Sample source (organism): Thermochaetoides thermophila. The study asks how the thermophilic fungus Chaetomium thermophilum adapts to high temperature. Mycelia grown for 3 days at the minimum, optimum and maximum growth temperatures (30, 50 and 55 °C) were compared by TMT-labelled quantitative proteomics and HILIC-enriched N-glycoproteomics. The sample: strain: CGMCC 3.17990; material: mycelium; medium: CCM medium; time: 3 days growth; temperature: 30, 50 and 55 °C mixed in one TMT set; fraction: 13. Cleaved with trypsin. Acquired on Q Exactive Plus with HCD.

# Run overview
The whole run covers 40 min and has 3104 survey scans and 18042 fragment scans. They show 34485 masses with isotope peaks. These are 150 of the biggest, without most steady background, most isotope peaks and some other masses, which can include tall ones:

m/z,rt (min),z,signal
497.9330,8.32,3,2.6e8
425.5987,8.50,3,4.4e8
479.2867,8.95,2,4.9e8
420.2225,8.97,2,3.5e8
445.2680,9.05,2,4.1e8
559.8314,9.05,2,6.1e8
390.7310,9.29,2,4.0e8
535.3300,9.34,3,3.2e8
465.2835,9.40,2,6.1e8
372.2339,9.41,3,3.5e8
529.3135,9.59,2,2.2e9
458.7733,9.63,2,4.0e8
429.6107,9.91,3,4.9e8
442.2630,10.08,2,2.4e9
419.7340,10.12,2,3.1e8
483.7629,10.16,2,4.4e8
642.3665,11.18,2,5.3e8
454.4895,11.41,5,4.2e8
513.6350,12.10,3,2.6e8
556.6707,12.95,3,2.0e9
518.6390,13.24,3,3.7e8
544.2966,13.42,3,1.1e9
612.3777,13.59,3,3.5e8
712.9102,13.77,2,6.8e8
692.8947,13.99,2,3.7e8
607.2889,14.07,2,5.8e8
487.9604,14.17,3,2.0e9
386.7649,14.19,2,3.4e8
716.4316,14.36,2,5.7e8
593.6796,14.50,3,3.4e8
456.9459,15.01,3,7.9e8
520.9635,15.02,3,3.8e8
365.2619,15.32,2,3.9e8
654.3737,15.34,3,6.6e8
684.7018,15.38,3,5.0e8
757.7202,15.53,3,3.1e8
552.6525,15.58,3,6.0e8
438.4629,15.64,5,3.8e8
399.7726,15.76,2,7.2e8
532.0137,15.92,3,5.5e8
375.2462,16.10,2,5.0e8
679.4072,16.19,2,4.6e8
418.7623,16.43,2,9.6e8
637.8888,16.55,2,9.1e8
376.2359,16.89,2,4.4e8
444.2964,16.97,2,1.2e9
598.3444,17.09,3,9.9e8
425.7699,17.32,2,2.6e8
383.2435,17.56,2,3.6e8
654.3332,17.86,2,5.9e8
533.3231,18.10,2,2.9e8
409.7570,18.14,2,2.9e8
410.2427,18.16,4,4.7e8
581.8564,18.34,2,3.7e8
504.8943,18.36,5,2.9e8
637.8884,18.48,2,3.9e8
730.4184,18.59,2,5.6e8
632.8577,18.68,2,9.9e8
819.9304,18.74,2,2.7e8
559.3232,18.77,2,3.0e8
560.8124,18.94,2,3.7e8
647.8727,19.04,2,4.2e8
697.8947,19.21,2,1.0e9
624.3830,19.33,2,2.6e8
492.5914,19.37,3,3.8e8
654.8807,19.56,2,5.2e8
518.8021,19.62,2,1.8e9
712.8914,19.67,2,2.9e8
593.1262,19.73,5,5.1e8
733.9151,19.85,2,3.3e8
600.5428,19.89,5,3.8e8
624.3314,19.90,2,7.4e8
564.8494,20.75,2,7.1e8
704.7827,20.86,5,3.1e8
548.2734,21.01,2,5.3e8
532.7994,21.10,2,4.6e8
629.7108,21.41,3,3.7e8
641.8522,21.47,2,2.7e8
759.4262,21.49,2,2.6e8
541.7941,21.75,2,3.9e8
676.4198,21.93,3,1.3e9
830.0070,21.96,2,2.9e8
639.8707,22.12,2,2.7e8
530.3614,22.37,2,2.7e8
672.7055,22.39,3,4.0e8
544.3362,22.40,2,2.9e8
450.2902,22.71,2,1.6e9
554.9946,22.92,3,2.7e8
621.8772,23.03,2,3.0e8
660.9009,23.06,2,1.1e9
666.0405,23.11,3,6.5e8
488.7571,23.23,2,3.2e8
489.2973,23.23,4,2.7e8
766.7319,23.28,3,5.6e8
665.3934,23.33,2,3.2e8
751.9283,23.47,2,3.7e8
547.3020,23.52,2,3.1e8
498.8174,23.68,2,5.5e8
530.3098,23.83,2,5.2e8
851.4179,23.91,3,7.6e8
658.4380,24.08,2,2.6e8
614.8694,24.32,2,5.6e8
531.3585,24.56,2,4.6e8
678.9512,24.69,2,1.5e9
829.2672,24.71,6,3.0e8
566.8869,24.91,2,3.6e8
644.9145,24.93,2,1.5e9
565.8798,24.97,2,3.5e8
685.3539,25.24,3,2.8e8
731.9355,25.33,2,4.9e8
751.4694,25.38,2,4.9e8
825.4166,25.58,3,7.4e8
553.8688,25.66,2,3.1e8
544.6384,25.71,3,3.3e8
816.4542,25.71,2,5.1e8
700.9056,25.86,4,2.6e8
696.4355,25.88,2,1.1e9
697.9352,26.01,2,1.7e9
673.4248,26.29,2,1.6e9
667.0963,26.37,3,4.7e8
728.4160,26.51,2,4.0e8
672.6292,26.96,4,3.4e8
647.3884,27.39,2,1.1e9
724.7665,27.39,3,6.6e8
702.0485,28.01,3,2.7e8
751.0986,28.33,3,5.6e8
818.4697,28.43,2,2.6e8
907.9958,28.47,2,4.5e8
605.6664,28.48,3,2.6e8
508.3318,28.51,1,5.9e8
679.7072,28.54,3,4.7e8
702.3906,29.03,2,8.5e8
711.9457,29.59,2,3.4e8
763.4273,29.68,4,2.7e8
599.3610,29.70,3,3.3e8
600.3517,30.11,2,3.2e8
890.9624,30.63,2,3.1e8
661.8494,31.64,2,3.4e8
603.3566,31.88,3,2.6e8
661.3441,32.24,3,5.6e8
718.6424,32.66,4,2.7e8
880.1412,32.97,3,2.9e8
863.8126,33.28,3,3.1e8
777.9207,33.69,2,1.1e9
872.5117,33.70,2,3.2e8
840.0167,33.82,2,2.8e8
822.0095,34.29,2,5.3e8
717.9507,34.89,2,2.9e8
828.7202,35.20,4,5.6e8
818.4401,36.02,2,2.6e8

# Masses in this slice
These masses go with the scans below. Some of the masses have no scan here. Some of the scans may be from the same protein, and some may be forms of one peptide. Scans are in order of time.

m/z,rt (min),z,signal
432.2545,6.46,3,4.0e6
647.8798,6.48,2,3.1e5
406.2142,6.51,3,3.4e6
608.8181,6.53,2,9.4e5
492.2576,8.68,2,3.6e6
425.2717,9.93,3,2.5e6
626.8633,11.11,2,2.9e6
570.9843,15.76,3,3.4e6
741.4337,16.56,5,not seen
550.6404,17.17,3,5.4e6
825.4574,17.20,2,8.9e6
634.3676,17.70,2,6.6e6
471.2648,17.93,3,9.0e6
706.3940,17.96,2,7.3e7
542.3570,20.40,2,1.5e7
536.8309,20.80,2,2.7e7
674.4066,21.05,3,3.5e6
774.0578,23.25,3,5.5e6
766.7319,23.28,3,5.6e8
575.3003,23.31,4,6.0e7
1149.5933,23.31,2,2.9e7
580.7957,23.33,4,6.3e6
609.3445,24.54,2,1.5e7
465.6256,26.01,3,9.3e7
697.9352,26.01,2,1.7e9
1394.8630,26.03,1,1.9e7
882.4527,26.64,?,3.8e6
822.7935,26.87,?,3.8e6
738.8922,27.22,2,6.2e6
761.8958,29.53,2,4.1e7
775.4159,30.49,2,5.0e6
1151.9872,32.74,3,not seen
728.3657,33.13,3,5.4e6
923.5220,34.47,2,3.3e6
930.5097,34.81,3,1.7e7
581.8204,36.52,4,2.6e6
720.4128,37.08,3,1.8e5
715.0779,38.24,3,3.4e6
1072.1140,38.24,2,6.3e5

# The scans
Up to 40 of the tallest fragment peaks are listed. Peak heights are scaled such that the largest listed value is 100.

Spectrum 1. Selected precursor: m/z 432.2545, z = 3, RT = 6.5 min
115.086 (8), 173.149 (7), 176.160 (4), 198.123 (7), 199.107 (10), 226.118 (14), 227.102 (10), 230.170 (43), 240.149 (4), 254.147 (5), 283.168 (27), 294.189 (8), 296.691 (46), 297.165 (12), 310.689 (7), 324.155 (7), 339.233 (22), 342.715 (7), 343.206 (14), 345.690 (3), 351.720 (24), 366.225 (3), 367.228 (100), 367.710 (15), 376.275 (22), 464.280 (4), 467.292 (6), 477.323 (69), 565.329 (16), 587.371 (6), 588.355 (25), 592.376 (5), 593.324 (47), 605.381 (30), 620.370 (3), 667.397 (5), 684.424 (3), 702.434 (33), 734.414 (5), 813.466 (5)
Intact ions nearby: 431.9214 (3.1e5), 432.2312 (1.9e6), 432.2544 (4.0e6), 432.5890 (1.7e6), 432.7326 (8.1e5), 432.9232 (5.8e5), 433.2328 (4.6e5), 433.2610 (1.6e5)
Peak identities: y1 (376.275) | y2 (477.323) | y3 (605.381) | y4 (702.434) | y4++ (351.720) | b1 (367.228) | b2 (464.280) | b3 (593.324) | b3++ (297.165) | b4++ (345.690) | y3-H2O (587.371) | y3-NH3 (588.355) | y3-H2O++ (294.189) | y4-H2O (684.424) | y4-H2O++ (342.715) | y4-NH3++ (343.206) | y5-H2O (813.466) | a1 (339.233) | a3 (565.329) | int PQ-CO (198.123) | int PE-CO (199.107) | int PQ (226.118) | int PE (227.102) | int PEP (324.155) | cleaved tag (230.170)
Candidate: [+229.1629]-HPEPQTK[+229.1629], 0.99
From: Vacuolar protein sorting/targeting protein 10 (CTHT_0009300, G0S0A2, Chaetomium thermophilum)

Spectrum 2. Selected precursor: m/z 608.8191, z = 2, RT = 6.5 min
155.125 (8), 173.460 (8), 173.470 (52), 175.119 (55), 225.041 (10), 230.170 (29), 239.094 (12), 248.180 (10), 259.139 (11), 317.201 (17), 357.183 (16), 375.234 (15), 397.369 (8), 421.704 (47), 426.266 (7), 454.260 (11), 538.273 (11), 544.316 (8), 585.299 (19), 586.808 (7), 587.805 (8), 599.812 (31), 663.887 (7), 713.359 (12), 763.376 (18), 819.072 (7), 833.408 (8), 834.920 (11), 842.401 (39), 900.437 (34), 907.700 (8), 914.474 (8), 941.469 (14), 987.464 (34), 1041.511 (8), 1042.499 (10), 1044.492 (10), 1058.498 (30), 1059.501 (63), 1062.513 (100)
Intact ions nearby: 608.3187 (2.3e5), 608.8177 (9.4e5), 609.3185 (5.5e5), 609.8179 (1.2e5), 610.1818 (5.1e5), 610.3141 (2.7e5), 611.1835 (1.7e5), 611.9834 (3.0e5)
Peak identities: y1 (175.119) | y3 (375.234) | y6 (763.376) | y7 (900.437) | b1 (317.201) | b2 (454.260) | b3 (585.299) | b4 (713.359) | b4++ (357.183) | b5 (842.401) | b5++ (421.704) | b6 (941.469) | y2-NH3 (259.139) | a2 (426.266) | p-H2O++ (599.812) | cleaved tag (230.170)
Candidate: [+229.1629]-SHMQEVTR, 0.99
From: tRNA-dihydrouridine(47) synthase [NAD(P)(+)] (CTHT_0058200, G0SCR9, Chaetomium thermophilum)

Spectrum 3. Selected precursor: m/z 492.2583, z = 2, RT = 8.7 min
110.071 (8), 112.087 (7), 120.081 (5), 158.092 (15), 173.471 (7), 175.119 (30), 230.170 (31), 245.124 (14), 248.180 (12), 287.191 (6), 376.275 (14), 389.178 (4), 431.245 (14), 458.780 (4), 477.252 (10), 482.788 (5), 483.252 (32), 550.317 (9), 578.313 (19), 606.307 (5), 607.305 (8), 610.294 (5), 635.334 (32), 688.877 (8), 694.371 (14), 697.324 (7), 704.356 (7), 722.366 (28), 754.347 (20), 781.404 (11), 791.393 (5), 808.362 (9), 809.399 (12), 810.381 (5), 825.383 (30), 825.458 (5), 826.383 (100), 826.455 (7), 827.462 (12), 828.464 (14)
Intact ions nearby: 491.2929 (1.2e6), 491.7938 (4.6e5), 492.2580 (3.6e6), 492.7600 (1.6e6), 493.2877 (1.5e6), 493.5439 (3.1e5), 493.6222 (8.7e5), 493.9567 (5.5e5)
Peak identities: y1 (175.119) | y6 (610.294) | y7 (697.324) | b1 (287.191) | b3 (431.245) | b4 (578.313) | b5 (635.334) | b6 (722.366) | b7 (809.399) | y1-NH3 (158.092) | y2-NH3 (245.124) | y4-NH3 (389.178) | b6-H2O (704.356) | b7-H2O (791.393) | a4 (550.317) | a6 (694.371) | a7 (781.404) | p-H2O++ (483.252) | immonium R-NH3 (112.087) | immonium F (120.081) | cleaved tag (230.170)
Candidate: [+229.1629]-GSGFGSSR, 0.99
From: cAMP-independent regulatory protein (CTHT_0017060, G0S2F6, Chaetomium thermophilum)

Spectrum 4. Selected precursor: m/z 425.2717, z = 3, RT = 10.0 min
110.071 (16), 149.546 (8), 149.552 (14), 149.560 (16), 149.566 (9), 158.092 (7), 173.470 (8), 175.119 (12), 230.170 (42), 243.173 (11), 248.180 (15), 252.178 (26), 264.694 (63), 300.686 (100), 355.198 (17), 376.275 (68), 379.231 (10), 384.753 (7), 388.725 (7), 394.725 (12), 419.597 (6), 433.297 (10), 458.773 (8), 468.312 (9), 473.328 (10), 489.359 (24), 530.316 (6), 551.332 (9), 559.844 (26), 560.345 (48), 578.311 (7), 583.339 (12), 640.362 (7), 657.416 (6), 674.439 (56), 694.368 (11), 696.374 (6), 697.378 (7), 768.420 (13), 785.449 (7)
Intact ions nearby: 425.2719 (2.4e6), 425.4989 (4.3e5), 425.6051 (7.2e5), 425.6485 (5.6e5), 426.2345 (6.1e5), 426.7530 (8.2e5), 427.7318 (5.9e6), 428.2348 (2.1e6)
Peak identities: y1 (376.275) | y2 (489.359) | y4 (674.439) | b2++ (243.173) | b3++ (300.686) | b5 (785.449) | y4-NH3 (657.416) | b2-NH3 (468.312) | b3-NH3 (583.339) | b4-NH3 (640.362) | b5-NH3 (768.420) | p-NH3+++ (419.597) | cleaved tag (230.170)
Candidate: [+229.1629]-RVDGQIK[+229.1629], 0.95
From: Fatty acid desaturase domain-containing protein (CTHT_0071750, G0SFQ7, Chaetomium thermophilum)

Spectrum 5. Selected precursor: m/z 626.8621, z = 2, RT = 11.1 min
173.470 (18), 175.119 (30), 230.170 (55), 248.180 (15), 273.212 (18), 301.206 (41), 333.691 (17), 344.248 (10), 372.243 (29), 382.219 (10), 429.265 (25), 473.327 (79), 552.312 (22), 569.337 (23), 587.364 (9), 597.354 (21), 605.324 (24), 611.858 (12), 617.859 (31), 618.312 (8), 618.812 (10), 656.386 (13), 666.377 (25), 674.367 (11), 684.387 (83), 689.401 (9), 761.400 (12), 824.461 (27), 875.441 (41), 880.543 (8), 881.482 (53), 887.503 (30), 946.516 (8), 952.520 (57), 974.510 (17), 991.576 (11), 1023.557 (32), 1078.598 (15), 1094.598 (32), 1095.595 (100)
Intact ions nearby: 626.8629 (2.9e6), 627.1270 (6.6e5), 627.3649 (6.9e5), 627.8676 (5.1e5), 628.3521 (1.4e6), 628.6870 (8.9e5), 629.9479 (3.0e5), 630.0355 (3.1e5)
Peak identities: y1 (175.119) | y5 (569.337) | y8 (824.461) | y9 (881.482) | y10 (952.520) | b1 (301.206) | b2 (372.243) | b3 (429.265) | b5 (597.354) | b6 (684.387) | b9 (991.576) | b10 (1078.598) | y5-NH3 (552.312) | b6-H2O (666.377) | a1 (273.212) | a2 (344.248) | p-H2O++ (617.859) | cleaved tag (230.170)
Candidate: [+229.1629]-AAGPASPPISR, 0.99
From: Protein transport protein sec16 (CTHT_0067660, G0SGV0, Chaetomium thermophilum)

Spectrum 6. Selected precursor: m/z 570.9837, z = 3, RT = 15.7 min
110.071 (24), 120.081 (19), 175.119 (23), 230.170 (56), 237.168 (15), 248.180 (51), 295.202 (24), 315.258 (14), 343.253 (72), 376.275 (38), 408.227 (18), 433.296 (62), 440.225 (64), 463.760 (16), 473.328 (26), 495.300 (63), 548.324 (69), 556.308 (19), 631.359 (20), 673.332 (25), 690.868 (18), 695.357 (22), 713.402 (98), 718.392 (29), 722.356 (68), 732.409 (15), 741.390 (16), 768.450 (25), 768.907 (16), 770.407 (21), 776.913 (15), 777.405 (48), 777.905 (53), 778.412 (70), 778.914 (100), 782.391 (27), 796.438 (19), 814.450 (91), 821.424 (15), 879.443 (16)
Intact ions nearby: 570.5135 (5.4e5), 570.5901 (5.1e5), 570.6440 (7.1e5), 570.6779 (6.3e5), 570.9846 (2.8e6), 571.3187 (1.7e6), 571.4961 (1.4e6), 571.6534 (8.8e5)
Peak identities: y1 (175.119) | y3++ (295.202) | y7++ (495.300) | y10++ (690.868) | b4 (722.356) | b5 (821.424) | immonium F (120.081) | cleaved tag (230.170)
Candidate: [+229.1629]-TFEDVTAEGK[+229.1629]R, 0.99
From: Vacuolar protein sorting/targeting protein 10 (CTHT_0009300, G0S0A2, Chaetomium thermophilum)

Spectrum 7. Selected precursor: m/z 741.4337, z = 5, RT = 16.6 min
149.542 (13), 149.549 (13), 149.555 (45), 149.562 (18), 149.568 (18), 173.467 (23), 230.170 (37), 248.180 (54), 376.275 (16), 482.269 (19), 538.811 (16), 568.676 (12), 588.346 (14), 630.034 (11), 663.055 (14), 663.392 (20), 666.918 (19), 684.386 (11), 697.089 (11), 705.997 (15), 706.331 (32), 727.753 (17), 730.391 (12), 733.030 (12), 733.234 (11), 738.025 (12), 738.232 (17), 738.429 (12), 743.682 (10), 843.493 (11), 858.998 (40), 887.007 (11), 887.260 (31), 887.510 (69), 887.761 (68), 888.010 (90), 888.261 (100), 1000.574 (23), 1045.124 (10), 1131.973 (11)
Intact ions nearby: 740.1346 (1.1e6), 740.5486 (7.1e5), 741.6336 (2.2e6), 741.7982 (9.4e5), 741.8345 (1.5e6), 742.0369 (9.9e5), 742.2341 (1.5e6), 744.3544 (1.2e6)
Peak identities: y1 (376.275) | y7++ (666.918) | y11++ (858.998) | y14++ (1000.574) | y18+++ (843.493) | b4++ (482.269) | b5++ (538.811) | b6++ (588.346) | b10+++ (568.676) | b12+++ (630.034) | b13+++ (663.055) | p-NH3^5 (738.025) | cleaved tag (230.170) | b13+++ iso1 (663.392) | p-NH3^5 iso1 (738.232) | p-NH3^5 iso2 (738.429)
Candidate: [+229.1629]-K[+229.1629]C[+57.0215]SEIVGGGK[+229.1629]PSVPATDK[+229.1629]IEQTQK[+229.1629], 0.90
From: Vacuolar protein sorting/targeting protein 10 (CTHT_0009300, G0S0A2, Chaetomium thermophilum)

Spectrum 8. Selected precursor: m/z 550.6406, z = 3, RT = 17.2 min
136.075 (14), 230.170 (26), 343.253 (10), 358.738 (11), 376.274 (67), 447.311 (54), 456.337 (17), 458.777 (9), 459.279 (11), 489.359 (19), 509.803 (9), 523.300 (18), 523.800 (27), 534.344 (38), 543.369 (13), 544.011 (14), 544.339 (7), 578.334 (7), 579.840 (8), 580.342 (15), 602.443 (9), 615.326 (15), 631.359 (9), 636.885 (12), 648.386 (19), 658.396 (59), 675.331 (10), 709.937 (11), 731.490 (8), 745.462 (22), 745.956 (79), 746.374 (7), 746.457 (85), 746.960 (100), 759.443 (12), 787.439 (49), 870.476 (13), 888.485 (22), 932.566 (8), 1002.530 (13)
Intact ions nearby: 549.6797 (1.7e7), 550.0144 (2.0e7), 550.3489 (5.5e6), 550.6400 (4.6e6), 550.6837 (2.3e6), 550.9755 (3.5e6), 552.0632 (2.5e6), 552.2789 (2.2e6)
Peak identities: y1 (376.274) | y2 (447.311) | y3 (534.344) | y4 (648.386) | b1 (343.253) | b2 (456.337) | b3 (543.369) | b4 (658.396) | b5 (787.439) | b6 (888.485) | b7 (1002.530) | y4-NH3 (631.359) | b6-H2O (870.476) | a5 (759.443) | cleaved tag (230.170)
Candidate: [+229.1629]-LLSDETNNSAK[+229.1629], 0.99
From: ER membrane protein complex subunit 2 (CTHT_0066700, G0SGK9, Chaetomium thermophilum)

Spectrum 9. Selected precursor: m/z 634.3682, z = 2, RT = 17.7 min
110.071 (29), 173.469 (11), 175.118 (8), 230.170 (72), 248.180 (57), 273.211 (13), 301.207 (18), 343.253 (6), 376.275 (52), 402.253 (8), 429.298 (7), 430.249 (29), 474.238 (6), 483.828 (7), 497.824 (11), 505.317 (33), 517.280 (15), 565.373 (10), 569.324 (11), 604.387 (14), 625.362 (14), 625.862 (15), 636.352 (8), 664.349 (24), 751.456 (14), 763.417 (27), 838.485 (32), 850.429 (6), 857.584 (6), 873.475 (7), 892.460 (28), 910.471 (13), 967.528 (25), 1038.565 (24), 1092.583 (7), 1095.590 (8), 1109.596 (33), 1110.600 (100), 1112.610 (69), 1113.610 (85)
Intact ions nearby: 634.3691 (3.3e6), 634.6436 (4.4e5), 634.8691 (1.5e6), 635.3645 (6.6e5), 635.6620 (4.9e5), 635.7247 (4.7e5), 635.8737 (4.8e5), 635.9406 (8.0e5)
Peak identities: y1 (376.275) | y2 (505.317) | y3 (604.387) | y4 (751.456) | y5 (838.485) | y6 (967.528) | b1 (301.207) | b2 (430.249) | b3 (517.280) | b4 (664.349) | b5 (763.417) | b6 (892.460) | a1 (273.211) | a2 (402.253) | a4 (636.352) | p-H2O++ (625.362) | cleaved tag (230.170) | p-H2O++ iso1 (625.862)
Candidate: [+229.1629]-AESFVEK[+229.1629], 0.99
From: Protein transport protein sec16 (CTHT_0067660, G0SGV0, Chaetomium thermophilum)

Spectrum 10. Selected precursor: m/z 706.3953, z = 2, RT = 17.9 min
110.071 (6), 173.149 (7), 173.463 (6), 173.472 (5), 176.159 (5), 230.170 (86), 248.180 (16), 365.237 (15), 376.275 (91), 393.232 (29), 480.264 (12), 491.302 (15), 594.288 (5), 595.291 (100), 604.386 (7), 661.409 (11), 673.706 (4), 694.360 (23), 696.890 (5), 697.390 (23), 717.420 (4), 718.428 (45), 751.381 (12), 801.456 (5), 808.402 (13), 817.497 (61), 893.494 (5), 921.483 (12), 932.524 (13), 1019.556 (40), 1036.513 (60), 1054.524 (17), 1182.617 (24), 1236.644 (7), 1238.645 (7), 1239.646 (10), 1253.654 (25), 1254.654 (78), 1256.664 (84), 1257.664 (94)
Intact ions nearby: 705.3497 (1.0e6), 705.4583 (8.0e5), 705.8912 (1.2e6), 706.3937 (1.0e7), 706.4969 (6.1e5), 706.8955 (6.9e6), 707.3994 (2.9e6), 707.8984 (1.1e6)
Peak identities: y1 (376.275) | y2 (491.302) | y3 (604.386) | y4 (661.409) | y5 (718.428) | y6 (817.497) | y7 (932.524) | y8 (1019.556) | b1 (393.232) | b2 (480.264) | b3 (595.291) | b4 (694.360) | b5 (751.381) | b6 (808.402) | b7 (921.483) | b8 (1036.513) | a1 (365.237) | a7 (893.494) | p-H2O++ (697.390) | cleaved tag (230.170)
Candidate: [+229.1629]-YSDVGGLDK[+229.1629], 0.99
From: 26S proteasome regulatory subunit 6A (CTHT_0034780, G0S6F9, Chaetomium thermophilum)

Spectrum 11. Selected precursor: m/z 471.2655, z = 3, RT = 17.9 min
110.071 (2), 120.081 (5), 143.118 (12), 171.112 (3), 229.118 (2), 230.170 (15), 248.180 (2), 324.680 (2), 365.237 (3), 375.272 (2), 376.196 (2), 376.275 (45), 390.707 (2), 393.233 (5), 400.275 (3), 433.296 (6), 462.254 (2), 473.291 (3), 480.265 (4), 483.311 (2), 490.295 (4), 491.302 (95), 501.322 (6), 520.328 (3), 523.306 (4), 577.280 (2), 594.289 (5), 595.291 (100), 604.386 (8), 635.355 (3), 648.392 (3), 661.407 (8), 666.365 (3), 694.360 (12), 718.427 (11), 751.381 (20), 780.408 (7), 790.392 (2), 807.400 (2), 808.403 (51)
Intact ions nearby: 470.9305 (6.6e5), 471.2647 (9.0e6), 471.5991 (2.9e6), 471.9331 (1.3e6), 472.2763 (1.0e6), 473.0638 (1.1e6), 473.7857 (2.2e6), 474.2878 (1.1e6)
Same neutral mass as scan 10, at another charge and at about the same time. Recurring here: scan 10's b4, b5, b6, y1, y2, y3, y4 and y5.
Peak identities: y1 (376.275) | y2 (491.302) | y3 (604.386) | y4 (661.407) | y5 (718.427) | b1 (393.233) | b2 (480.265) | b3 (595.291) | b4 (694.360) | b5 (751.381) | b6 (808.403) | y2-H2O (473.291) | b2-H2O (462.254) | b3-H2O (577.280) | b6-H2O (790.392) | a1 (365.237) | a4 (666.365) | a6 (780.408) | int GL-CO (143.118) | int GL (171.112) | int LD (229.118) | cleaved tag (230.170)
Candidate: [+229.1629]-YSDVGGLDK[+229.1629], 0.99
From: 26S proteasome regulatory subunit 6A (CTHT_0034780, G0S6F9, Chaetomium thermophilum)

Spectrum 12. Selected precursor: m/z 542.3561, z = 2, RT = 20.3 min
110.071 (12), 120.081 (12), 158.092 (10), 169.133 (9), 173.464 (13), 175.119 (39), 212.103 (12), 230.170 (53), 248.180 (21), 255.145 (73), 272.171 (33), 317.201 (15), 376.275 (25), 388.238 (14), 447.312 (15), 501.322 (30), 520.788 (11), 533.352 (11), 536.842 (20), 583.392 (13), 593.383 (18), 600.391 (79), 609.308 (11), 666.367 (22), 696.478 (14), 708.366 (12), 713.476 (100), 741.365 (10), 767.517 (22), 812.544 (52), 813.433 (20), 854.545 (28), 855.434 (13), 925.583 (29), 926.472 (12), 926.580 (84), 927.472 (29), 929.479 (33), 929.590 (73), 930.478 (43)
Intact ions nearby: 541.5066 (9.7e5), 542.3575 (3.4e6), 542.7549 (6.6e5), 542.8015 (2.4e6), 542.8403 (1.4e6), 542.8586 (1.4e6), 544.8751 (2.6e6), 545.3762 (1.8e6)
Peak identities: y1 (175.119) | y2 (272.171) | y5 (583.392) | y6 (696.478) | y7 (767.517) | b1 (317.201) | b2 (388.238) | b3 (501.322) | b4 (600.391) | b5 (713.476) | b6 (812.544) | y1-NH3 (158.092) | y2-NH3 (255.145) | p-H2O++ (533.352) | cleaved tag (230.170)
Candidate: [+229.1629]-SAIVLVPR, 0.99
From: Coenzyme A synthetase-like protein (CTHT_0063670, G0SEG5, Chaetomium thermophilum)

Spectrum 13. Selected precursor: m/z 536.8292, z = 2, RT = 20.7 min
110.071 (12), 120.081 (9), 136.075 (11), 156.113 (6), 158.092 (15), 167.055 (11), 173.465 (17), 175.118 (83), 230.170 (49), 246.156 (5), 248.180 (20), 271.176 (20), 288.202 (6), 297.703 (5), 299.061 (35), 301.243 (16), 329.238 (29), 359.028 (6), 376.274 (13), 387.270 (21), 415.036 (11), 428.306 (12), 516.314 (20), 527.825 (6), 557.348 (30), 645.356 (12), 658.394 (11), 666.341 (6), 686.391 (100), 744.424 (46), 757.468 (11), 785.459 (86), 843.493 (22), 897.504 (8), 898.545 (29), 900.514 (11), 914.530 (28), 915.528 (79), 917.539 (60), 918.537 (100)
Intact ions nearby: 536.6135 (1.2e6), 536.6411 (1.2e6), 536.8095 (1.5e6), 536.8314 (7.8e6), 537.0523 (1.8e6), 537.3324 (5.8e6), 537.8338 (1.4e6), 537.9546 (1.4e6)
Peak identities: y1 (175.118) | y2 (288.202) | y3 (387.270) | y4 (516.314) | y5 (645.356) | y6 (744.424) | b1 (329.238) | b2 (428.306) | b3 (557.348) | b4 (686.391) | b5 (785.459) | b6 (898.545) | y1-NH3 (158.092) | y2-NH3 (271.176) | a1 (301.243) | a4 (658.394) | a5 (757.468) | p-H2O++ (527.825) | cleaved tag (230.170)
Candidate: [+229.1629]-VVEEVLR, 0.99
From: Uncharacterized protein (CTHT_0008950, G0S070, Chaetomium thermophilum)

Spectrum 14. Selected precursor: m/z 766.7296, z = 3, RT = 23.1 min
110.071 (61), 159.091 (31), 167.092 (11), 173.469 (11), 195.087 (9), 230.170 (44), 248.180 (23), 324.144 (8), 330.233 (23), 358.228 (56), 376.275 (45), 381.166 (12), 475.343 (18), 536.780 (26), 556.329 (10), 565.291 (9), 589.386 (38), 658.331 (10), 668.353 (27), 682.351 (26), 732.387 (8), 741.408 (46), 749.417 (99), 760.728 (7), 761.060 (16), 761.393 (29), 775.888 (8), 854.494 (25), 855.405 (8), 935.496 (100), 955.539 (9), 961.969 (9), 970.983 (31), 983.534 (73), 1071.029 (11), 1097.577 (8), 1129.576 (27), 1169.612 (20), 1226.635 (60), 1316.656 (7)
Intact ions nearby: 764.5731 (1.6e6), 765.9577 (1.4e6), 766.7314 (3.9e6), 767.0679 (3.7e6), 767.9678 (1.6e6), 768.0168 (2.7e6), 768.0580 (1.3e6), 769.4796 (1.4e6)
Peak identities: y1 (376.275) | y2 (475.343) | y3 (589.386) | y4 (749.417) | y5 (935.496) | y6++ (536.780) | y7 (1129.576) | y7++ (565.291) | y8++ (658.331) | y14++ (970.983) | b1 (358.228) | b3 (556.329) | b5 (741.408) | b6 (854.494) | b7 (983.534) | b8 (1169.612) | b9 (1226.635) | b10++ (682.351) | b12++ (855.405) | b14++ (961.969) | y4-NH3 (732.387) | a1 (330.233) | a7 (955.539) | p-H2O+++ (760.728) | p-NH3+++ (761.060) | int GH-CO (167.092) | int GH (195.087) | int HW (324.144) | int WGH (381.166) | immonium H (110.071) | immonium W (159.091) | cleaved tag (230.170) | p-NH3+++ iso1 (761.393)
Candidate: [+229.1629]-QPTGQLEWGHWC[+57.0215]NVK[+229.1629], 0.99
From: Glucanase (CTHT_0050750, G0SD43, Chaetomium thermophilum)

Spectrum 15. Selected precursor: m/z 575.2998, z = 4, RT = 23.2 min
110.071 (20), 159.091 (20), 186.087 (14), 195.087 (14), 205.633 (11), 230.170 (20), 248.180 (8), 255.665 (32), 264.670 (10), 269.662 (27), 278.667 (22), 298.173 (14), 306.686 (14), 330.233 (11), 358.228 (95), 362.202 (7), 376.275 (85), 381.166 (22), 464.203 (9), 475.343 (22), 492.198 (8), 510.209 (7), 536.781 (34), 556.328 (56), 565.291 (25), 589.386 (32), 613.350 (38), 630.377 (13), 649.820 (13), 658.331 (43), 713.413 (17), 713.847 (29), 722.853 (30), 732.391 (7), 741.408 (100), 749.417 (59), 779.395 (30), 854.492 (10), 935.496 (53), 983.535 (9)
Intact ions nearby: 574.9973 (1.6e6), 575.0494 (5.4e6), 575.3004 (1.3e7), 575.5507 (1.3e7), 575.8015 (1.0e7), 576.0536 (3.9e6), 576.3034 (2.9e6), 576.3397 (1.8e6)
Same neutral mass as scan 14, in a different charge state and at about the same time. Recurring here: that scan's y1, y2, y3, y4, y5, y6++, y7++ and y8++.
Peak identities: y1 (376.275) | y2 (475.343) | y3 (589.386) | y4 (749.417) | y5 (935.496) | y6++ (536.781) | y7++ (565.291) | y8++ (658.331) | y9++ (722.853) | y10++ (779.395) | b1 (358.228) | b3 (556.328) | b4 (613.350) | b5 (741.408) | b6 (854.492) | b7 (983.535) | y4-NH3 (732.391) | y8-NH3++ (649.820) | y9-H2O++ (713.847) | a1 (330.233) | a5 (713.413) | int GQ (186.087) | int GH (195.087) | int WGH (381.166) | int EWGH (510.209) | immonium H (110.071) | immonium W (159.091) | cleaved tag (230.170)
Candidate: [+229.1629]-QPTGQLEWGHWC[+57.0215]NVK[+229.1629], 0.99
From: Glucanase (CTHT_0050750, G0SD43, Chaetomium thermophilum)

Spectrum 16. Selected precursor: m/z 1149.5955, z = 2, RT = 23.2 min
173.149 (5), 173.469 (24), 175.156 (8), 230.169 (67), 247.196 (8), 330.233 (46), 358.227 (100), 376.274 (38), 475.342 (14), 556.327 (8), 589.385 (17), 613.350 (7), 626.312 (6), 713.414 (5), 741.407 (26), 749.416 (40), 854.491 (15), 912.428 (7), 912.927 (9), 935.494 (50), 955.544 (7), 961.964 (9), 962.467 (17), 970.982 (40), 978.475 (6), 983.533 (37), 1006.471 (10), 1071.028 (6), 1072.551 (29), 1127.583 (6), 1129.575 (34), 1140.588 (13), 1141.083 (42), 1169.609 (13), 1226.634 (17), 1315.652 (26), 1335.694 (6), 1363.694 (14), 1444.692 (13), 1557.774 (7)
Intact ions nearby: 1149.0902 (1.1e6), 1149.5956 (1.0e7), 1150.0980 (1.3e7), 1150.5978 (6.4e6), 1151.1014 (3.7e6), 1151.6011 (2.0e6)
The same neutral mass as scan 15, in a different charge state and at about the same time. The peaks in common include scan 15's b5, b6, b7, y1, y2, y3, y4 and y5.
Peak identities: y1 (376.274) | y2 (475.342) | y3 (589.385) | y4 (749.416) | y5 (935.494) | y6 (1072.551) | y7 (1129.575) | y8 (1315.652) | y9 (1444.692) | y10 (1557.774) | y14++ (970.982) | b1 (358.227) | b3 (556.327) | b4 (613.350) | b5 (741.407) | b6 (854.491) | b7 (983.533) | b8 (1169.609) | b9 (1226.634) | b10 (1363.694) | b13++ (912.428) | b14++ (961.964) | y14-NH3++ (962.467) | a1 (330.233) | a5 (713.414) | a7 (955.544) | a10 (1335.694) | p-H2O++ (1140.588) | p-NH3++ (1141.083) | int PTGQLE (626.312) | cleaved tag (230.169) | b13++ iso1 (912.927)
Candidate: [+229.1629]-QPTGQLEWGHWC[+57.0215]NVK[+229.1629], 0.99
From: Glucanase (CTHT_0050750, G0SD43, Chaetomium thermophilum)

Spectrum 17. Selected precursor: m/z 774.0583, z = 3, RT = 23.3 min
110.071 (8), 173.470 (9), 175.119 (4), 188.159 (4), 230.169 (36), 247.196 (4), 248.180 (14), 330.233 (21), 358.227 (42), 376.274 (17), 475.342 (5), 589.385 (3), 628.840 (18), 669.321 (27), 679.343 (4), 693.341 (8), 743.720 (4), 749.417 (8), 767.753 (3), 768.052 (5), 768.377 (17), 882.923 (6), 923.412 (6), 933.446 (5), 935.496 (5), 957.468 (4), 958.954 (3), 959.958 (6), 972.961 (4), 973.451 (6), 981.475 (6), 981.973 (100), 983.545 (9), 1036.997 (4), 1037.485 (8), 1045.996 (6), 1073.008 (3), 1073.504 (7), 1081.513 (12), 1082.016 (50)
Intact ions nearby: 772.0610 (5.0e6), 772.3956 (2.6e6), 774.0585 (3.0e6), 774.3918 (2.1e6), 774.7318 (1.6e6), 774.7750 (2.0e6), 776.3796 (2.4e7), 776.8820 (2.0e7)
Peak identities: none
Candidate: unknown

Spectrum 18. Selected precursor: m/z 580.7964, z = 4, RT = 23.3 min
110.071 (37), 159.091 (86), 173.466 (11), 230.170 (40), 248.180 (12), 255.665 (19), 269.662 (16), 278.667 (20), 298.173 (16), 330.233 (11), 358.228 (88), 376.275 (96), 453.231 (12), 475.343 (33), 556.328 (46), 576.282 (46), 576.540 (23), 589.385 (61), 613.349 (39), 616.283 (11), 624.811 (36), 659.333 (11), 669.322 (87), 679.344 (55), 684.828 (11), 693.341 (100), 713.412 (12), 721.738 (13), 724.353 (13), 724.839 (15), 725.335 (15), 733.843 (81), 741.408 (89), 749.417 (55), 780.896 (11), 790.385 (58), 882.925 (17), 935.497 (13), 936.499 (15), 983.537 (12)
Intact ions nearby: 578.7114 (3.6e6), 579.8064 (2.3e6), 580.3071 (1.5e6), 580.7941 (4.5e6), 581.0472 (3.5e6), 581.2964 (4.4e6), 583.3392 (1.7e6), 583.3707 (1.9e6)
Peak identities: none
Candidate: unidentified

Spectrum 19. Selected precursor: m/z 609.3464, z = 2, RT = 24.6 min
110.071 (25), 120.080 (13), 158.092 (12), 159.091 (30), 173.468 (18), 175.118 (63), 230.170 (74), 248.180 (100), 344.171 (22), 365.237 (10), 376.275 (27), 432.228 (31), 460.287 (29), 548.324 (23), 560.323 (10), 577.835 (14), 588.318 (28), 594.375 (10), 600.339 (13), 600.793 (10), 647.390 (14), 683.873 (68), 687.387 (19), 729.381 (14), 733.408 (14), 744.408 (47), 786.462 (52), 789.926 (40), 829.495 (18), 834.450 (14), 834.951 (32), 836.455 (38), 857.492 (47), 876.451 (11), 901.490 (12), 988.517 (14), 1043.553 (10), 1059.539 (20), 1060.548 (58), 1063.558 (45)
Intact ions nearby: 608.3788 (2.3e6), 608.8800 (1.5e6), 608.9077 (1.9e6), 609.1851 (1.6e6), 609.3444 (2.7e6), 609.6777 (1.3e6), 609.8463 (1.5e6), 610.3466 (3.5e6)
Peak identities: y1 (175.118) | y7 (786.462) | y8 (901.490) | b2 (432.228) | b4 (588.318) | b5 (687.387) | b6 (744.408) | b7 (857.492) | y1-NH3 (158.092) | y2-NH3 (344.171) | a4 (560.323) | a7 (829.495) | p-H2O++ (600.339) | immonium W (159.091) | cleaved tag (230.170)
Candidate: [+229.1629]-SDGVVGLWR, 0.99
From: Putative mitochondrial oxaloacetate protein (CTHT_0071090, G0SFJ8, Chaetomium thermophilum)

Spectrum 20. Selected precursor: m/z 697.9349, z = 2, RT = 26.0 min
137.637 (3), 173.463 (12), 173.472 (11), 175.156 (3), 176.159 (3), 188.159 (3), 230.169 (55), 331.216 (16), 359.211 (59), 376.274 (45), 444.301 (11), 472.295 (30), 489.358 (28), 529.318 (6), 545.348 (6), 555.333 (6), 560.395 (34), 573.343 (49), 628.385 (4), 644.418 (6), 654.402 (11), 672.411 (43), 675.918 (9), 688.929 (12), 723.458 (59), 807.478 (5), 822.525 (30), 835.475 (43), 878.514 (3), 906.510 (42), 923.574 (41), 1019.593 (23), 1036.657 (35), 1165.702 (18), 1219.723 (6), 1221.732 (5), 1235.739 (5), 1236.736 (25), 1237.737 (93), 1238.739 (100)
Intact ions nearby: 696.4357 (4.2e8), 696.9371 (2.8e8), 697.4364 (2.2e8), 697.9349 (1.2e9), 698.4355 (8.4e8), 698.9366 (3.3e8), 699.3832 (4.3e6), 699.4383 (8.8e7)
Peak identities: y1 (376.274) | y2 (489.358) | y3 (560.395) | y4 (723.458) | y5 (822.525) | y6 (923.574) | y7 (1036.657) | b1 (359.211) | b2 (472.295) | b3 (573.343) | b4 (672.411) | b5 (835.475) | b6 (906.510) | b7 (1019.593) | b3-H2O (555.333) | b4-H2O (654.402) | a1 (331.216) | a2 (444.301) | a3 (545.348) | a4 (644.418) | a5 (807.478) | a6 (878.514) | p-H2O++ (688.929) | cleaved tag (230.169)
Candidate: [+229.1629]-ELTVYALK[+229.1629], 0.99
From: Glucanase (CTHT_0050750, G0SD43, Chaetomium thermophilum)

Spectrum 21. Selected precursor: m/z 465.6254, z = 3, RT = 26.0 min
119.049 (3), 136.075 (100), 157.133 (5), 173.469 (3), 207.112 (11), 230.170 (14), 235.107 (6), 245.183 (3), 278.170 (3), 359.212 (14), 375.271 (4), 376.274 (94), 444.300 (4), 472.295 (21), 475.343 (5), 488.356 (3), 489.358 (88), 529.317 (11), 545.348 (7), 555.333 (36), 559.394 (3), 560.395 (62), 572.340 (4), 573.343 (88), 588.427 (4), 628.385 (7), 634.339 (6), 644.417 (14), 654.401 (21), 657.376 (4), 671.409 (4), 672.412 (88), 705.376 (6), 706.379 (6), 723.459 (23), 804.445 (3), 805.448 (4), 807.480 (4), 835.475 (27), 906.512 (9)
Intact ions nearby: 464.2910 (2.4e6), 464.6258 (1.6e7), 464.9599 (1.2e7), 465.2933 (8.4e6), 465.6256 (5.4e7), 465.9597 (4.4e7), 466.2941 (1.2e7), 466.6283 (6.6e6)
Same neutral mass as scan 20, at another charge and at about the same time. Recurring here: that scan's b3, b4, b5, b6, y1, y2, y3 and y4.
Peak identities: y1 (376.274) | y2 (489.358) | y2++ (245.183) | y3 (560.395) | y4 (723.459) | b1 (359.212) | b2 (472.295) | b3 (573.343) | b4 (672.412) | b5 (835.475) | b6 (906.512) | b3-H2O (555.333) | b4-H2O (654.401) | a2 (444.300) | a3 (545.348) | a4 (644.417) | a5 (807.480) | int YA-CO (207.112) | int YA (235.107) | immonium Y (136.075) | cleaved tag (230.170)
Candidate: [+229.1629]-ELTVYALK[+229.1629], 0.99
From: Glucanase (CTHT_0050750, G0SD43, Chaetomium thermophilum)
Likely also present: [+229.1629]-FAADAVVLK[+229.1629], charge 3, m/z 464.63; its peaks: y3 (588.427) | b4 (634.339) | b5 (705.376) | b6 (804.445)

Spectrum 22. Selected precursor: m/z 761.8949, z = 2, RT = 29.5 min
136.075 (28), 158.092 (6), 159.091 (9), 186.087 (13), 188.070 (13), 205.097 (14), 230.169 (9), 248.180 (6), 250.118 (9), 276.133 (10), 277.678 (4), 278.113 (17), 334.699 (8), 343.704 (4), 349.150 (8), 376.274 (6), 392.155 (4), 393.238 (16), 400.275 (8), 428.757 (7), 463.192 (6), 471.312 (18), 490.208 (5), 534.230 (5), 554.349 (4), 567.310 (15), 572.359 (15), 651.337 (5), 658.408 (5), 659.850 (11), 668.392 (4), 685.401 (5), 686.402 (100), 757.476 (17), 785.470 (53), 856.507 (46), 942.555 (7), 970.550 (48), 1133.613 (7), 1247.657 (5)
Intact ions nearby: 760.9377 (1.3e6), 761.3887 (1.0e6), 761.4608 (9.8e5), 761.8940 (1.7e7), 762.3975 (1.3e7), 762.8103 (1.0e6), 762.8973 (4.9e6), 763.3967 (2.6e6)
Peak identities: y1 (205.097) | y2 (276.133) | b2 (400.275) | b3 (471.312) | b4 (572.359) | b5 (686.402) | b6 (785.470) | b7 (856.507) | b8 (970.550) | b9 (1133.613) | b10 (1247.657) | b4-H2O (554.349) | b5-H2O (668.392) | a5 (658.408) | a6 (757.476) | a8 (942.555) | int AN-CO (158.092) | int AN (186.087) | int NY-CO (250.118) | int NY (278.113) | int ANY (349.150) | int NYN (392.155) | int ANYN (463.192) | immonium Y (136.075) | immonium W (159.091) | cleaved tag (230.169)
Candidate: [+229.1629]-GLATNVANYNAW, 0.99
From: Glucanase (CTHT_0050750, G0SD43, Chaetomium thermophilum)

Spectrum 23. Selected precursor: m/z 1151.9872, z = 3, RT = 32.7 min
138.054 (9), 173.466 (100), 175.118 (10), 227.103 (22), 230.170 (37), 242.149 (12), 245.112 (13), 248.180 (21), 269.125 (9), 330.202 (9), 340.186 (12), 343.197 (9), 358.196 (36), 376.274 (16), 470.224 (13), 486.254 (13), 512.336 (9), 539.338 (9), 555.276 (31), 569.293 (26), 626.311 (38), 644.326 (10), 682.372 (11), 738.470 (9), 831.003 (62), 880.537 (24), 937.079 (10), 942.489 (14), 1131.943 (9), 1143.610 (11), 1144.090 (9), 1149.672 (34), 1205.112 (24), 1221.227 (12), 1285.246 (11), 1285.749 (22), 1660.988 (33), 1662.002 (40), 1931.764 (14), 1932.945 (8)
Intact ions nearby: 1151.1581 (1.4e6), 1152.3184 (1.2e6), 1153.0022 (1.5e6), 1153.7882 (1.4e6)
Peak identities: y1 (376.274) | y2 (539.338) | y8 (1149.672) | y11 (1660.988) | y11++ (831.003) | y12++ (880.537) | y13++ (937.079) | y19++ (1221.227) | y21++ (1285.246) | b2 (245.112) | b3 (358.196) | b4 (486.254) | b6 (644.326) | b9 (942.489) | b2-H2O (227.103) | b3-H2O (340.186) | b5-H2O (555.276) | b6-H2O (626.311) | a3 (330.202) | int LQ (242.149) | int TLQ (343.197) | int PDSVA (470.224) | int PGK[+229.1629] (512.336) | int PDSVAV (569.293) | cleaved tag (230.170) | y21++ iso1 (1285.749) | y11 iso1 (1662.002)
Candidate: [+42.0106]-TTLQSAIQGAPDSVAVIVPGK[+229.1629]PALEVTYK[+229.1629], 0.90
From: Coenzyme A synthetase-like protein (CTHT_0063670, G0SEG5, Chaetomium thermophilum)

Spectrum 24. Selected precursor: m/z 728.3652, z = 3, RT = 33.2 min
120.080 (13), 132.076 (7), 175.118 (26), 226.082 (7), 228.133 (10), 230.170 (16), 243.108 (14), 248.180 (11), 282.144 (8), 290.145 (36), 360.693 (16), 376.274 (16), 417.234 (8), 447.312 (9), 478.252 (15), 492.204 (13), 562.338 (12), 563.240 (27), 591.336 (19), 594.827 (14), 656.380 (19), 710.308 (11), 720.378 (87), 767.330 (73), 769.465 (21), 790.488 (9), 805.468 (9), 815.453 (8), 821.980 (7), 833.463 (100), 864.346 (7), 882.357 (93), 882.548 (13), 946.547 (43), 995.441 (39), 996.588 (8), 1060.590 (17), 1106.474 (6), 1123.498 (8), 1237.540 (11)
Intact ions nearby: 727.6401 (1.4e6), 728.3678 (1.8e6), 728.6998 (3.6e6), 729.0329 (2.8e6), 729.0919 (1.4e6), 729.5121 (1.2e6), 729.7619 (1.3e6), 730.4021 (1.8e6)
Peak identities: y1 (175.118) | y2 (290.145) | y4 (492.204) | y5 (563.240) | y6 (710.308) | y7 (767.330) | y8 (882.357) | y9 (995.441) | y10 (1123.498) | y11 (1237.540) | b2 (478.252) | b3 (591.336) | b4 (720.378) | b5 (833.463) | b6 (946.547) | b7 (1060.590) | y8-H2O (864.346) | y10-NH3 (1106.474) | b4-CH4SO (656.380) | b5-CH4SO (769.465) | b5-H2O (815.453) | b6-CH4SO (882.548) | b7-CH4SO (996.588) | a5 (805.468) | int LN (228.133) | int NQ (243.108) | immonium F (120.080) | cleaved tag (230.170)
Candidate: [+229.1629]-TM[+15.9949]LELLNQLDGFASDDR, 0.99
From: 26S proteasome regulatory subunit 6A (CTHT_0034780, G0S6F9, Chaetomium thermophilum)

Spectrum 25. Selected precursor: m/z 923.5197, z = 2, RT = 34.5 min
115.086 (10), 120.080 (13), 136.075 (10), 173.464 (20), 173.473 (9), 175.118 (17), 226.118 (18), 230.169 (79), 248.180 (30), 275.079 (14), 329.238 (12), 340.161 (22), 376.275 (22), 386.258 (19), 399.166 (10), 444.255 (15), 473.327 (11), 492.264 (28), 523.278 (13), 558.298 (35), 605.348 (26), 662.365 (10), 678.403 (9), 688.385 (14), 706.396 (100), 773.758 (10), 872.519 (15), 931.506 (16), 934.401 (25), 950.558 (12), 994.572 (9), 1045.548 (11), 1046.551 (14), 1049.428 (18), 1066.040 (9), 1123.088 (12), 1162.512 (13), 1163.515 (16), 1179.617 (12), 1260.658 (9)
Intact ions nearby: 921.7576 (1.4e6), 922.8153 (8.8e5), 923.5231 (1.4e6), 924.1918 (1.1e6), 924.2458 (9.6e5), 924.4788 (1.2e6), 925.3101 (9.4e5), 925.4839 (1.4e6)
Peak identities: y1 (175.118) | y8 (872.519) | y11 (1260.658) | b1 (329.238) | b8 (1045.548) | cleaved tag (230.169) | b8 iso1 (1046.551)
Candidate: [+229.1629]-VTGVWSDAILSELAR, 0.80 / none of these, 0.20
From: F-box domain-containing protein (CTHT_0047850, G0SAU8, Chaetomium thermophilum), if the peptide is right

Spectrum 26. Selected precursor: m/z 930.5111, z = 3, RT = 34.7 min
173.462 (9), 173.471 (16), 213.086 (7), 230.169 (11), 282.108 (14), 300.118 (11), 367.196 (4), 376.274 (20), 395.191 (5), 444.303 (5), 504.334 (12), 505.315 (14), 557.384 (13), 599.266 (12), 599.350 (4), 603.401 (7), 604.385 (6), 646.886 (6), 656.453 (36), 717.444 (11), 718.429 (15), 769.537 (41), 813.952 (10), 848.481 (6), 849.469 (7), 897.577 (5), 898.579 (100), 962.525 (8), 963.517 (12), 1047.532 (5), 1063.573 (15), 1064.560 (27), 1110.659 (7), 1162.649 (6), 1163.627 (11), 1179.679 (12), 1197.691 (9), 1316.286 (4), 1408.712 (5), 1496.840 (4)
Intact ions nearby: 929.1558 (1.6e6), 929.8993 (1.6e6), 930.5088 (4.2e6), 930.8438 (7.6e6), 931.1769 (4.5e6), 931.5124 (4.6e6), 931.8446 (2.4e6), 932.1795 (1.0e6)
Peak identities: y1 (376.274) | y2 (504.334) | y3 (603.401) | y4 (718.429) | y5 (849.469) | y6 (963.517) | y7 (1064.560) | y8 (1163.627) | y10 (1408.712) | b2 (444.303) | b3 (557.384) | b4 (656.453) | b5 (769.537) | b6 (898.579) | b8 (1110.659) | b9 (1197.691) | y7-NH3 (1047.532) | b9-H2O (1179.679) | int PD (213.086) | int PDS-H2O (282.108) | int PDS (300.118) | cleaved tag (230.169)
Candidate: [+229.1629]-TILVIEPDSLANMVTNMN[+0.9840]VQK[+229.1629], 0.55 / [+229.1629]-TILVIEPDSLANMVTNMNVQ[+0.9840]K[+229.1629], 0.20 / [+229.1629]-TILVIEPDSLANMVTN[+0.9840]MNVQK[+229.1629], 0.10 / [+229.1629]-TILVIEPDSLAN[+0.9840]MVTNMNVQK[+229.1629], 0.05
From: Glucanase (CTHT_0050750, G0SD43, Chaetomium thermophilum)

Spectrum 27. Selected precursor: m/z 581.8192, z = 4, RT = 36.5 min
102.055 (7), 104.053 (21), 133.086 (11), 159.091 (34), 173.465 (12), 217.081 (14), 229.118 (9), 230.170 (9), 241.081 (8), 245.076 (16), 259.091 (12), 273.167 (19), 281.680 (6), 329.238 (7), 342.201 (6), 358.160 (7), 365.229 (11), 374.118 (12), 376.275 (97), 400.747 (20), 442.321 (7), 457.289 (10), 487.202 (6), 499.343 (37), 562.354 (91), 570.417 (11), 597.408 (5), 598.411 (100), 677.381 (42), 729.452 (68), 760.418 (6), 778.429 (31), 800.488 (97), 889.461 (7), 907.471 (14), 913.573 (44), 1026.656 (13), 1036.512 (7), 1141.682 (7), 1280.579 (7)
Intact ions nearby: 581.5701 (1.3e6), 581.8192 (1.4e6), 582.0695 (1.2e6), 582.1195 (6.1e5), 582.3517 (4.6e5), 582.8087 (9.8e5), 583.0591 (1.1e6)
Peak identities: none
Candidate: unidentified

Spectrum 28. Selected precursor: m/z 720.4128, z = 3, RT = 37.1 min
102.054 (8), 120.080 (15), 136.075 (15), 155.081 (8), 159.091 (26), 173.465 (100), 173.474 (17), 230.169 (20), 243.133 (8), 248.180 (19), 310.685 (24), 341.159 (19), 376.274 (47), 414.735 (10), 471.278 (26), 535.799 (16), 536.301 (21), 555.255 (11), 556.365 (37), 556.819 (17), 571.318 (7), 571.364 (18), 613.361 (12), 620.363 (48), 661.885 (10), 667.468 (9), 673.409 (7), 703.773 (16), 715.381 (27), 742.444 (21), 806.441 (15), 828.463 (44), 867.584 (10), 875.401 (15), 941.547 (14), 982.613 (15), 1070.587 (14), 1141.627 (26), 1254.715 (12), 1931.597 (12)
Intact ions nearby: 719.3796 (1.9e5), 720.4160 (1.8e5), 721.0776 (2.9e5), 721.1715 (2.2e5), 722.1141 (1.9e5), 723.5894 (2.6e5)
Peak identities: y1 (376.274) | y3 (620.363) | y3++ (310.685) | y4 (806.441) | b4 (715.381) | b5 (828.463) | b6 (941.547) | b7 (1070.587) | b8 (1141.627) | b9 (1254.715) | y3-CH4SO (556.365) | y4-CH4SO (742.444) | immonium E (102.054) | immonium W (159.091) | cleaved tag (230.169)
Candidate: [+229.1629]-QIDELIEAIVWPM[+15.9949]K[+229.1629], 0.99
From: 26S proteasome regulatory subunit 6A (CTHT_0034780, G0S6F9, Chaetomium thermophilum)

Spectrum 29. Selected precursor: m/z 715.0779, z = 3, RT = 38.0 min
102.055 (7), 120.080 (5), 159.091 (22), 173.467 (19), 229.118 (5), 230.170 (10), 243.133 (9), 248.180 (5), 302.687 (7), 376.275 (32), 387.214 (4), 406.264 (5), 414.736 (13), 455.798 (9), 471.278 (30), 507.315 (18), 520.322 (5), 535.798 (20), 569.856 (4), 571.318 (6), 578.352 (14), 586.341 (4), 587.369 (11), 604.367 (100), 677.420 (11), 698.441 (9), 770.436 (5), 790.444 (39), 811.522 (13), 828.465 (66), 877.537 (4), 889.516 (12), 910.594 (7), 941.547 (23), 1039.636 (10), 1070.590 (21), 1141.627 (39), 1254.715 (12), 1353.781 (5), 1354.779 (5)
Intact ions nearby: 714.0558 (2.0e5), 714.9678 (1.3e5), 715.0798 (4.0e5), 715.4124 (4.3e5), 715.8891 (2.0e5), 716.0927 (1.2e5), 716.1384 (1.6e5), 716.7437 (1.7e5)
Relative to scan 28, this peptide measures about 16.00 Da lighter. Recurring here: that scan's b5, b6, b7, b8, b9 and y1. Shifted by that mass, divided by the ion's charge: that scan's y3 to 604.367, y3++ to 302.687, y4 to 790.444.
Peak identities: y1 (376.275) | y2 (507.315) | y3 (604.367) | y3++ (302.687) | y4 (790.444) | y5 (889.516) | b3 (586.341) | b5 (828.465) | b6 (941.547) | b7 (1070.590) | b8 (1141.627) | b9 (1254.715) | b10 (1353.781) | y4-NH3++ (387.214) | y11-H2O++ (770.436) | int ID (229.118) | int EL (243.133) | immonium E (102.055) | immonium W (159.091) | cleaved tag (230.170) | b10 iso1 (1354.779)
Candidate: [+229.1629]-QIDELIEAIVWPMK[+229.1629], 0.99
From: 26S proteasome regulatory subunit 6A (CTHT_0034780, G0S6F9, Chaetomium thermophilum)

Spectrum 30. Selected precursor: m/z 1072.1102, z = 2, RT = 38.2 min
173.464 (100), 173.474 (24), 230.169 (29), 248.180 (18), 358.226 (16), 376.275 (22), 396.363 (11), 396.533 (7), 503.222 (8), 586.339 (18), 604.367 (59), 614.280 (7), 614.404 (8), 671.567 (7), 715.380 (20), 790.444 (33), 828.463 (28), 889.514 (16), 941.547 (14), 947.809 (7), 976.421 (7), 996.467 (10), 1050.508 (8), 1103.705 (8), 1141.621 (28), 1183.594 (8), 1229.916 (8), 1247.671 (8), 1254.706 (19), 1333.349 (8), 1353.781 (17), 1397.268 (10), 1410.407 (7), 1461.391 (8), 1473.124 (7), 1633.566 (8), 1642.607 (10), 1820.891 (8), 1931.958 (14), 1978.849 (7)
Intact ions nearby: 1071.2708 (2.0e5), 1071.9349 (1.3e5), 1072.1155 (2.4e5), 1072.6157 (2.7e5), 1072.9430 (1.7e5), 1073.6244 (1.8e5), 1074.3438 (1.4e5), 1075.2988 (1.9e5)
The same neutral mass as scan 29, at another charge and at about the same time. Recurring here: scan 29's b6, b8, b9, b10, y1, y3, y4 and y5.
Peak identities: y1 (376.275) | y3 (604.367) | y4 (790.444) | y5 (889.514) | b1 (358.226) | b3 (586.339) | b4 (715.380) | b5 (828.463) | b6 (941.547) | b8 (1141.621) | b9 (1254.706) | b10 (1353.781) | cleaved tag (230.169)
Candidate: [+229.1629]-QIDELIEAIVWPMK[+229.1629], 0.99
From: 26S proteasome regulatory subunit 6A (CTHT_0034780, G0S6F9, Chaetomium thermophilum)

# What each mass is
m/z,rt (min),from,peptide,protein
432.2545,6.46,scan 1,[+229.1629]-HPEPQTK[+229.1629],Vacuolar protein sorting/targeting protein 10 (G0S0A2)
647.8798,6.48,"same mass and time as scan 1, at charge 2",[+229.1629]-HPEPQTK[+229.1629],Vacuolar protein sorting/targeting protein 10 (G0S0A2)
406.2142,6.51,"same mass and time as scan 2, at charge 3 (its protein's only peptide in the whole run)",[+229.1629]-SHMQEVTR,tRNA-dihydrouridine(47) synthase [NAD(P)(+)] (G0SCR9) (rests on one peptide)
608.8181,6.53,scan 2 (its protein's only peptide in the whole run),[+229.1629]-SHMQEVTR,tRNA-dihydrouridine(47) synthase [NAD(P)(+)] (G0SCR9) (rests on one peptide)
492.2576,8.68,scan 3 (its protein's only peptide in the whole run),[+229.1629]-GSGFGSSR,cAMP-independent regulatory protein (G0S2F6) (rests on one peptide)
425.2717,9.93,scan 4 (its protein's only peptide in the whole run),[+229.1629]-RVDGQIK[+229.1629],Fatty acid desaturase domain-containing protein (G0SFQ7) (rests on one peptide)
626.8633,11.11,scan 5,[+229.1629]-AAGPASPPISR,Protein transport protein sec16 (G0SGV0)
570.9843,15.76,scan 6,[+229.1629]-TFEDVTAEGK[+229.1629]R,Vacuolar protein sorting/targeting protein 10 (G0S0A2)
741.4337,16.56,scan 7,[+229.1629]-K[+229.1629]C[+57.0215]SEIVGGGK[+229.1629]PSVPATDK[+229.1629]IEQTQK[+229.1629],Vacuolar protein sorting/targeting protein 10 (G0S0A2)
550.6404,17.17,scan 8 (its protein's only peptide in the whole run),[+229.1629]-LLSDETNNSAK[+229.1629],ER membrane protein complex subunit 2 (G0SGK9) (rests on one peptide)
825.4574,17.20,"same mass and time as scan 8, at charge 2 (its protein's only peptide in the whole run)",[+229.1629]-LLSDETNNSAK[+229.1629],ER membrane protein complex subunit 2 (G0SGK9) (rests on one peptide)
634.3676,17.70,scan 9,[+229.1629]-AESFVEK[+229.1629],Protein transport protein sec16 (G0SGV0)
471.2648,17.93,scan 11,[+229.1629]-YSDVGGLDK[+229.1629],26S proteasome regulatory subunit 6A (G0S6F9)
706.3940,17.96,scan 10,[+229.1629]-YSDVGGLDK[+229.1629],26S proteasome regulatory subunit 6A (G0S6F9)
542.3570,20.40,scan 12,[+229.1629]-SAIVLVPR,Coenzyme A synthetase-like protein (G0SEG5)
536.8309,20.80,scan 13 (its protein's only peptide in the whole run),[+229.1629]-VVEEVLR,Uncharacterized protein (G0S070) (rests on one peptide)
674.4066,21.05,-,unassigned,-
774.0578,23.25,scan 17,unassigned,-
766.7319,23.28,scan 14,[+229.1629]-QPTGQLEWGHWC[+57.0215]NVK[+229.1629],Glucanase (G0SD43)
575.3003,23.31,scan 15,[+229.1629]-QPTGQLEWGHWC[+57.0215]NVK[+229.1629],Glucanase (G0SD43)
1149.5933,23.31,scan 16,[+229.1629]-QPTGQLEWGHWC[+57.0215]NVK[+229.1629],Glucanase (G0SD43)
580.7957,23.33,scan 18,unassigned,-
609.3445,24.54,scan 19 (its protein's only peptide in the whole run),[+229.1629]-SDGVVGLWR,Putative mitochondrial oxaloacetate protein (G0SFJ8) (rests on one peptide)
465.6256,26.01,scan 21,[+229.1629]-ELTVYALK[+229.1629],Glucanase (G0SD43)
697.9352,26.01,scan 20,[+229.1629]-ELTVYALK[+229.1629],Glucanase (G0SD43)
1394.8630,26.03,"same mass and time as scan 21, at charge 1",[+229.1629]-ELTVYALK[+229.1629],Glucanase (G0SD43)
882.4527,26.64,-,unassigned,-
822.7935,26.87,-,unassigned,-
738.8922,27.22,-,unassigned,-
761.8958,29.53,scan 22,[+229.1629]-GLATNVANYNAW,Glucanase (G0SD43)
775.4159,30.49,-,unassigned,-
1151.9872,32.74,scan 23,[+42.0106]-TTLQSAIQGAPDSVAVIVPGK[+229.1629]PALEVTYK[+229.1629],Coenzyme A synthetase-like protein (G0SEG5)
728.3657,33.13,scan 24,[+229.1629]-TM[+15.9949]LELLNQLDGFASDDR,26S proteasome regulatory subunit 6A (G0S6F9)
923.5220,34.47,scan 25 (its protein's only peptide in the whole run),[+229.1629]-VTGVWSDAILSELAR (uncertain),"F-box domain-containing protein (G0SAU8), if the peptide is right (rests on one peptide)"
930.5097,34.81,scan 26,[+229.1629]-TILVIEPDSLANMVTNMN[+0.9840]VQK[+229.1629] (site uncertain),Glucanase (G0SD43)
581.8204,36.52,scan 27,unassigned,-
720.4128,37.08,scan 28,[+229.1629]-QIDELIEAIVWPM[+15.9949]K[+229.1629],26S proteasome regulatory subunit 6A (G0S6F9)
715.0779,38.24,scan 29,[+229.1629]-QIDELIEAIVWPMK[+229.1629],26S proteasome regulatory subunit 6A (G0S6F9)
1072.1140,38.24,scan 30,[+229.1629]-QIDELIEAIVWPMK[+229.1629],26S proteasome regulatory subunit 6A (G0S6F9)

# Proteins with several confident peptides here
- Scans 1, 6 and 7: 3 peptides of Vacuolar protein sorting/targeting protein 10 (CTHT_0009300, G0S0A2, Chaetomium thermophilum). These scans cover residues 398-408, 603-609 and 683-706 of its 1528 residues.
- Scans 5 and 9: 2 peptides of Protein transport protein sec16 (CTHT_0067660, G0SGV0, Chaetomium thermophilum). These scans cover residues 764-770 and 1035-1045 of its 2320 residues.
- Scans 10, 11, 24, 28, 29 and 30: 3 peptides of 26S proteasome regulatory subunit 6A (CTHT_0034780, G0S6F9, Chaetomium thermophilum). These scans cover residues 202-224 and 326-342 of its 456 residues.
- Scans 12 and 23: 2 peptides of Coenzyme A synthetase-like protein (CTHT_0063670, G0SEG5, Chaetomium thermophilum). These scans cover residues 2-30 and 99-106 of its 514 residues.
- Scans 14, 15, 16, 20, 21, 22 and 26: 4 peptides of Glucanase (CTHT_0050750, G0SD43, Chaetomium thermophilum). These scans cover residues 245-265, 275-282, 329-340 and 387-401 of its 476 residues.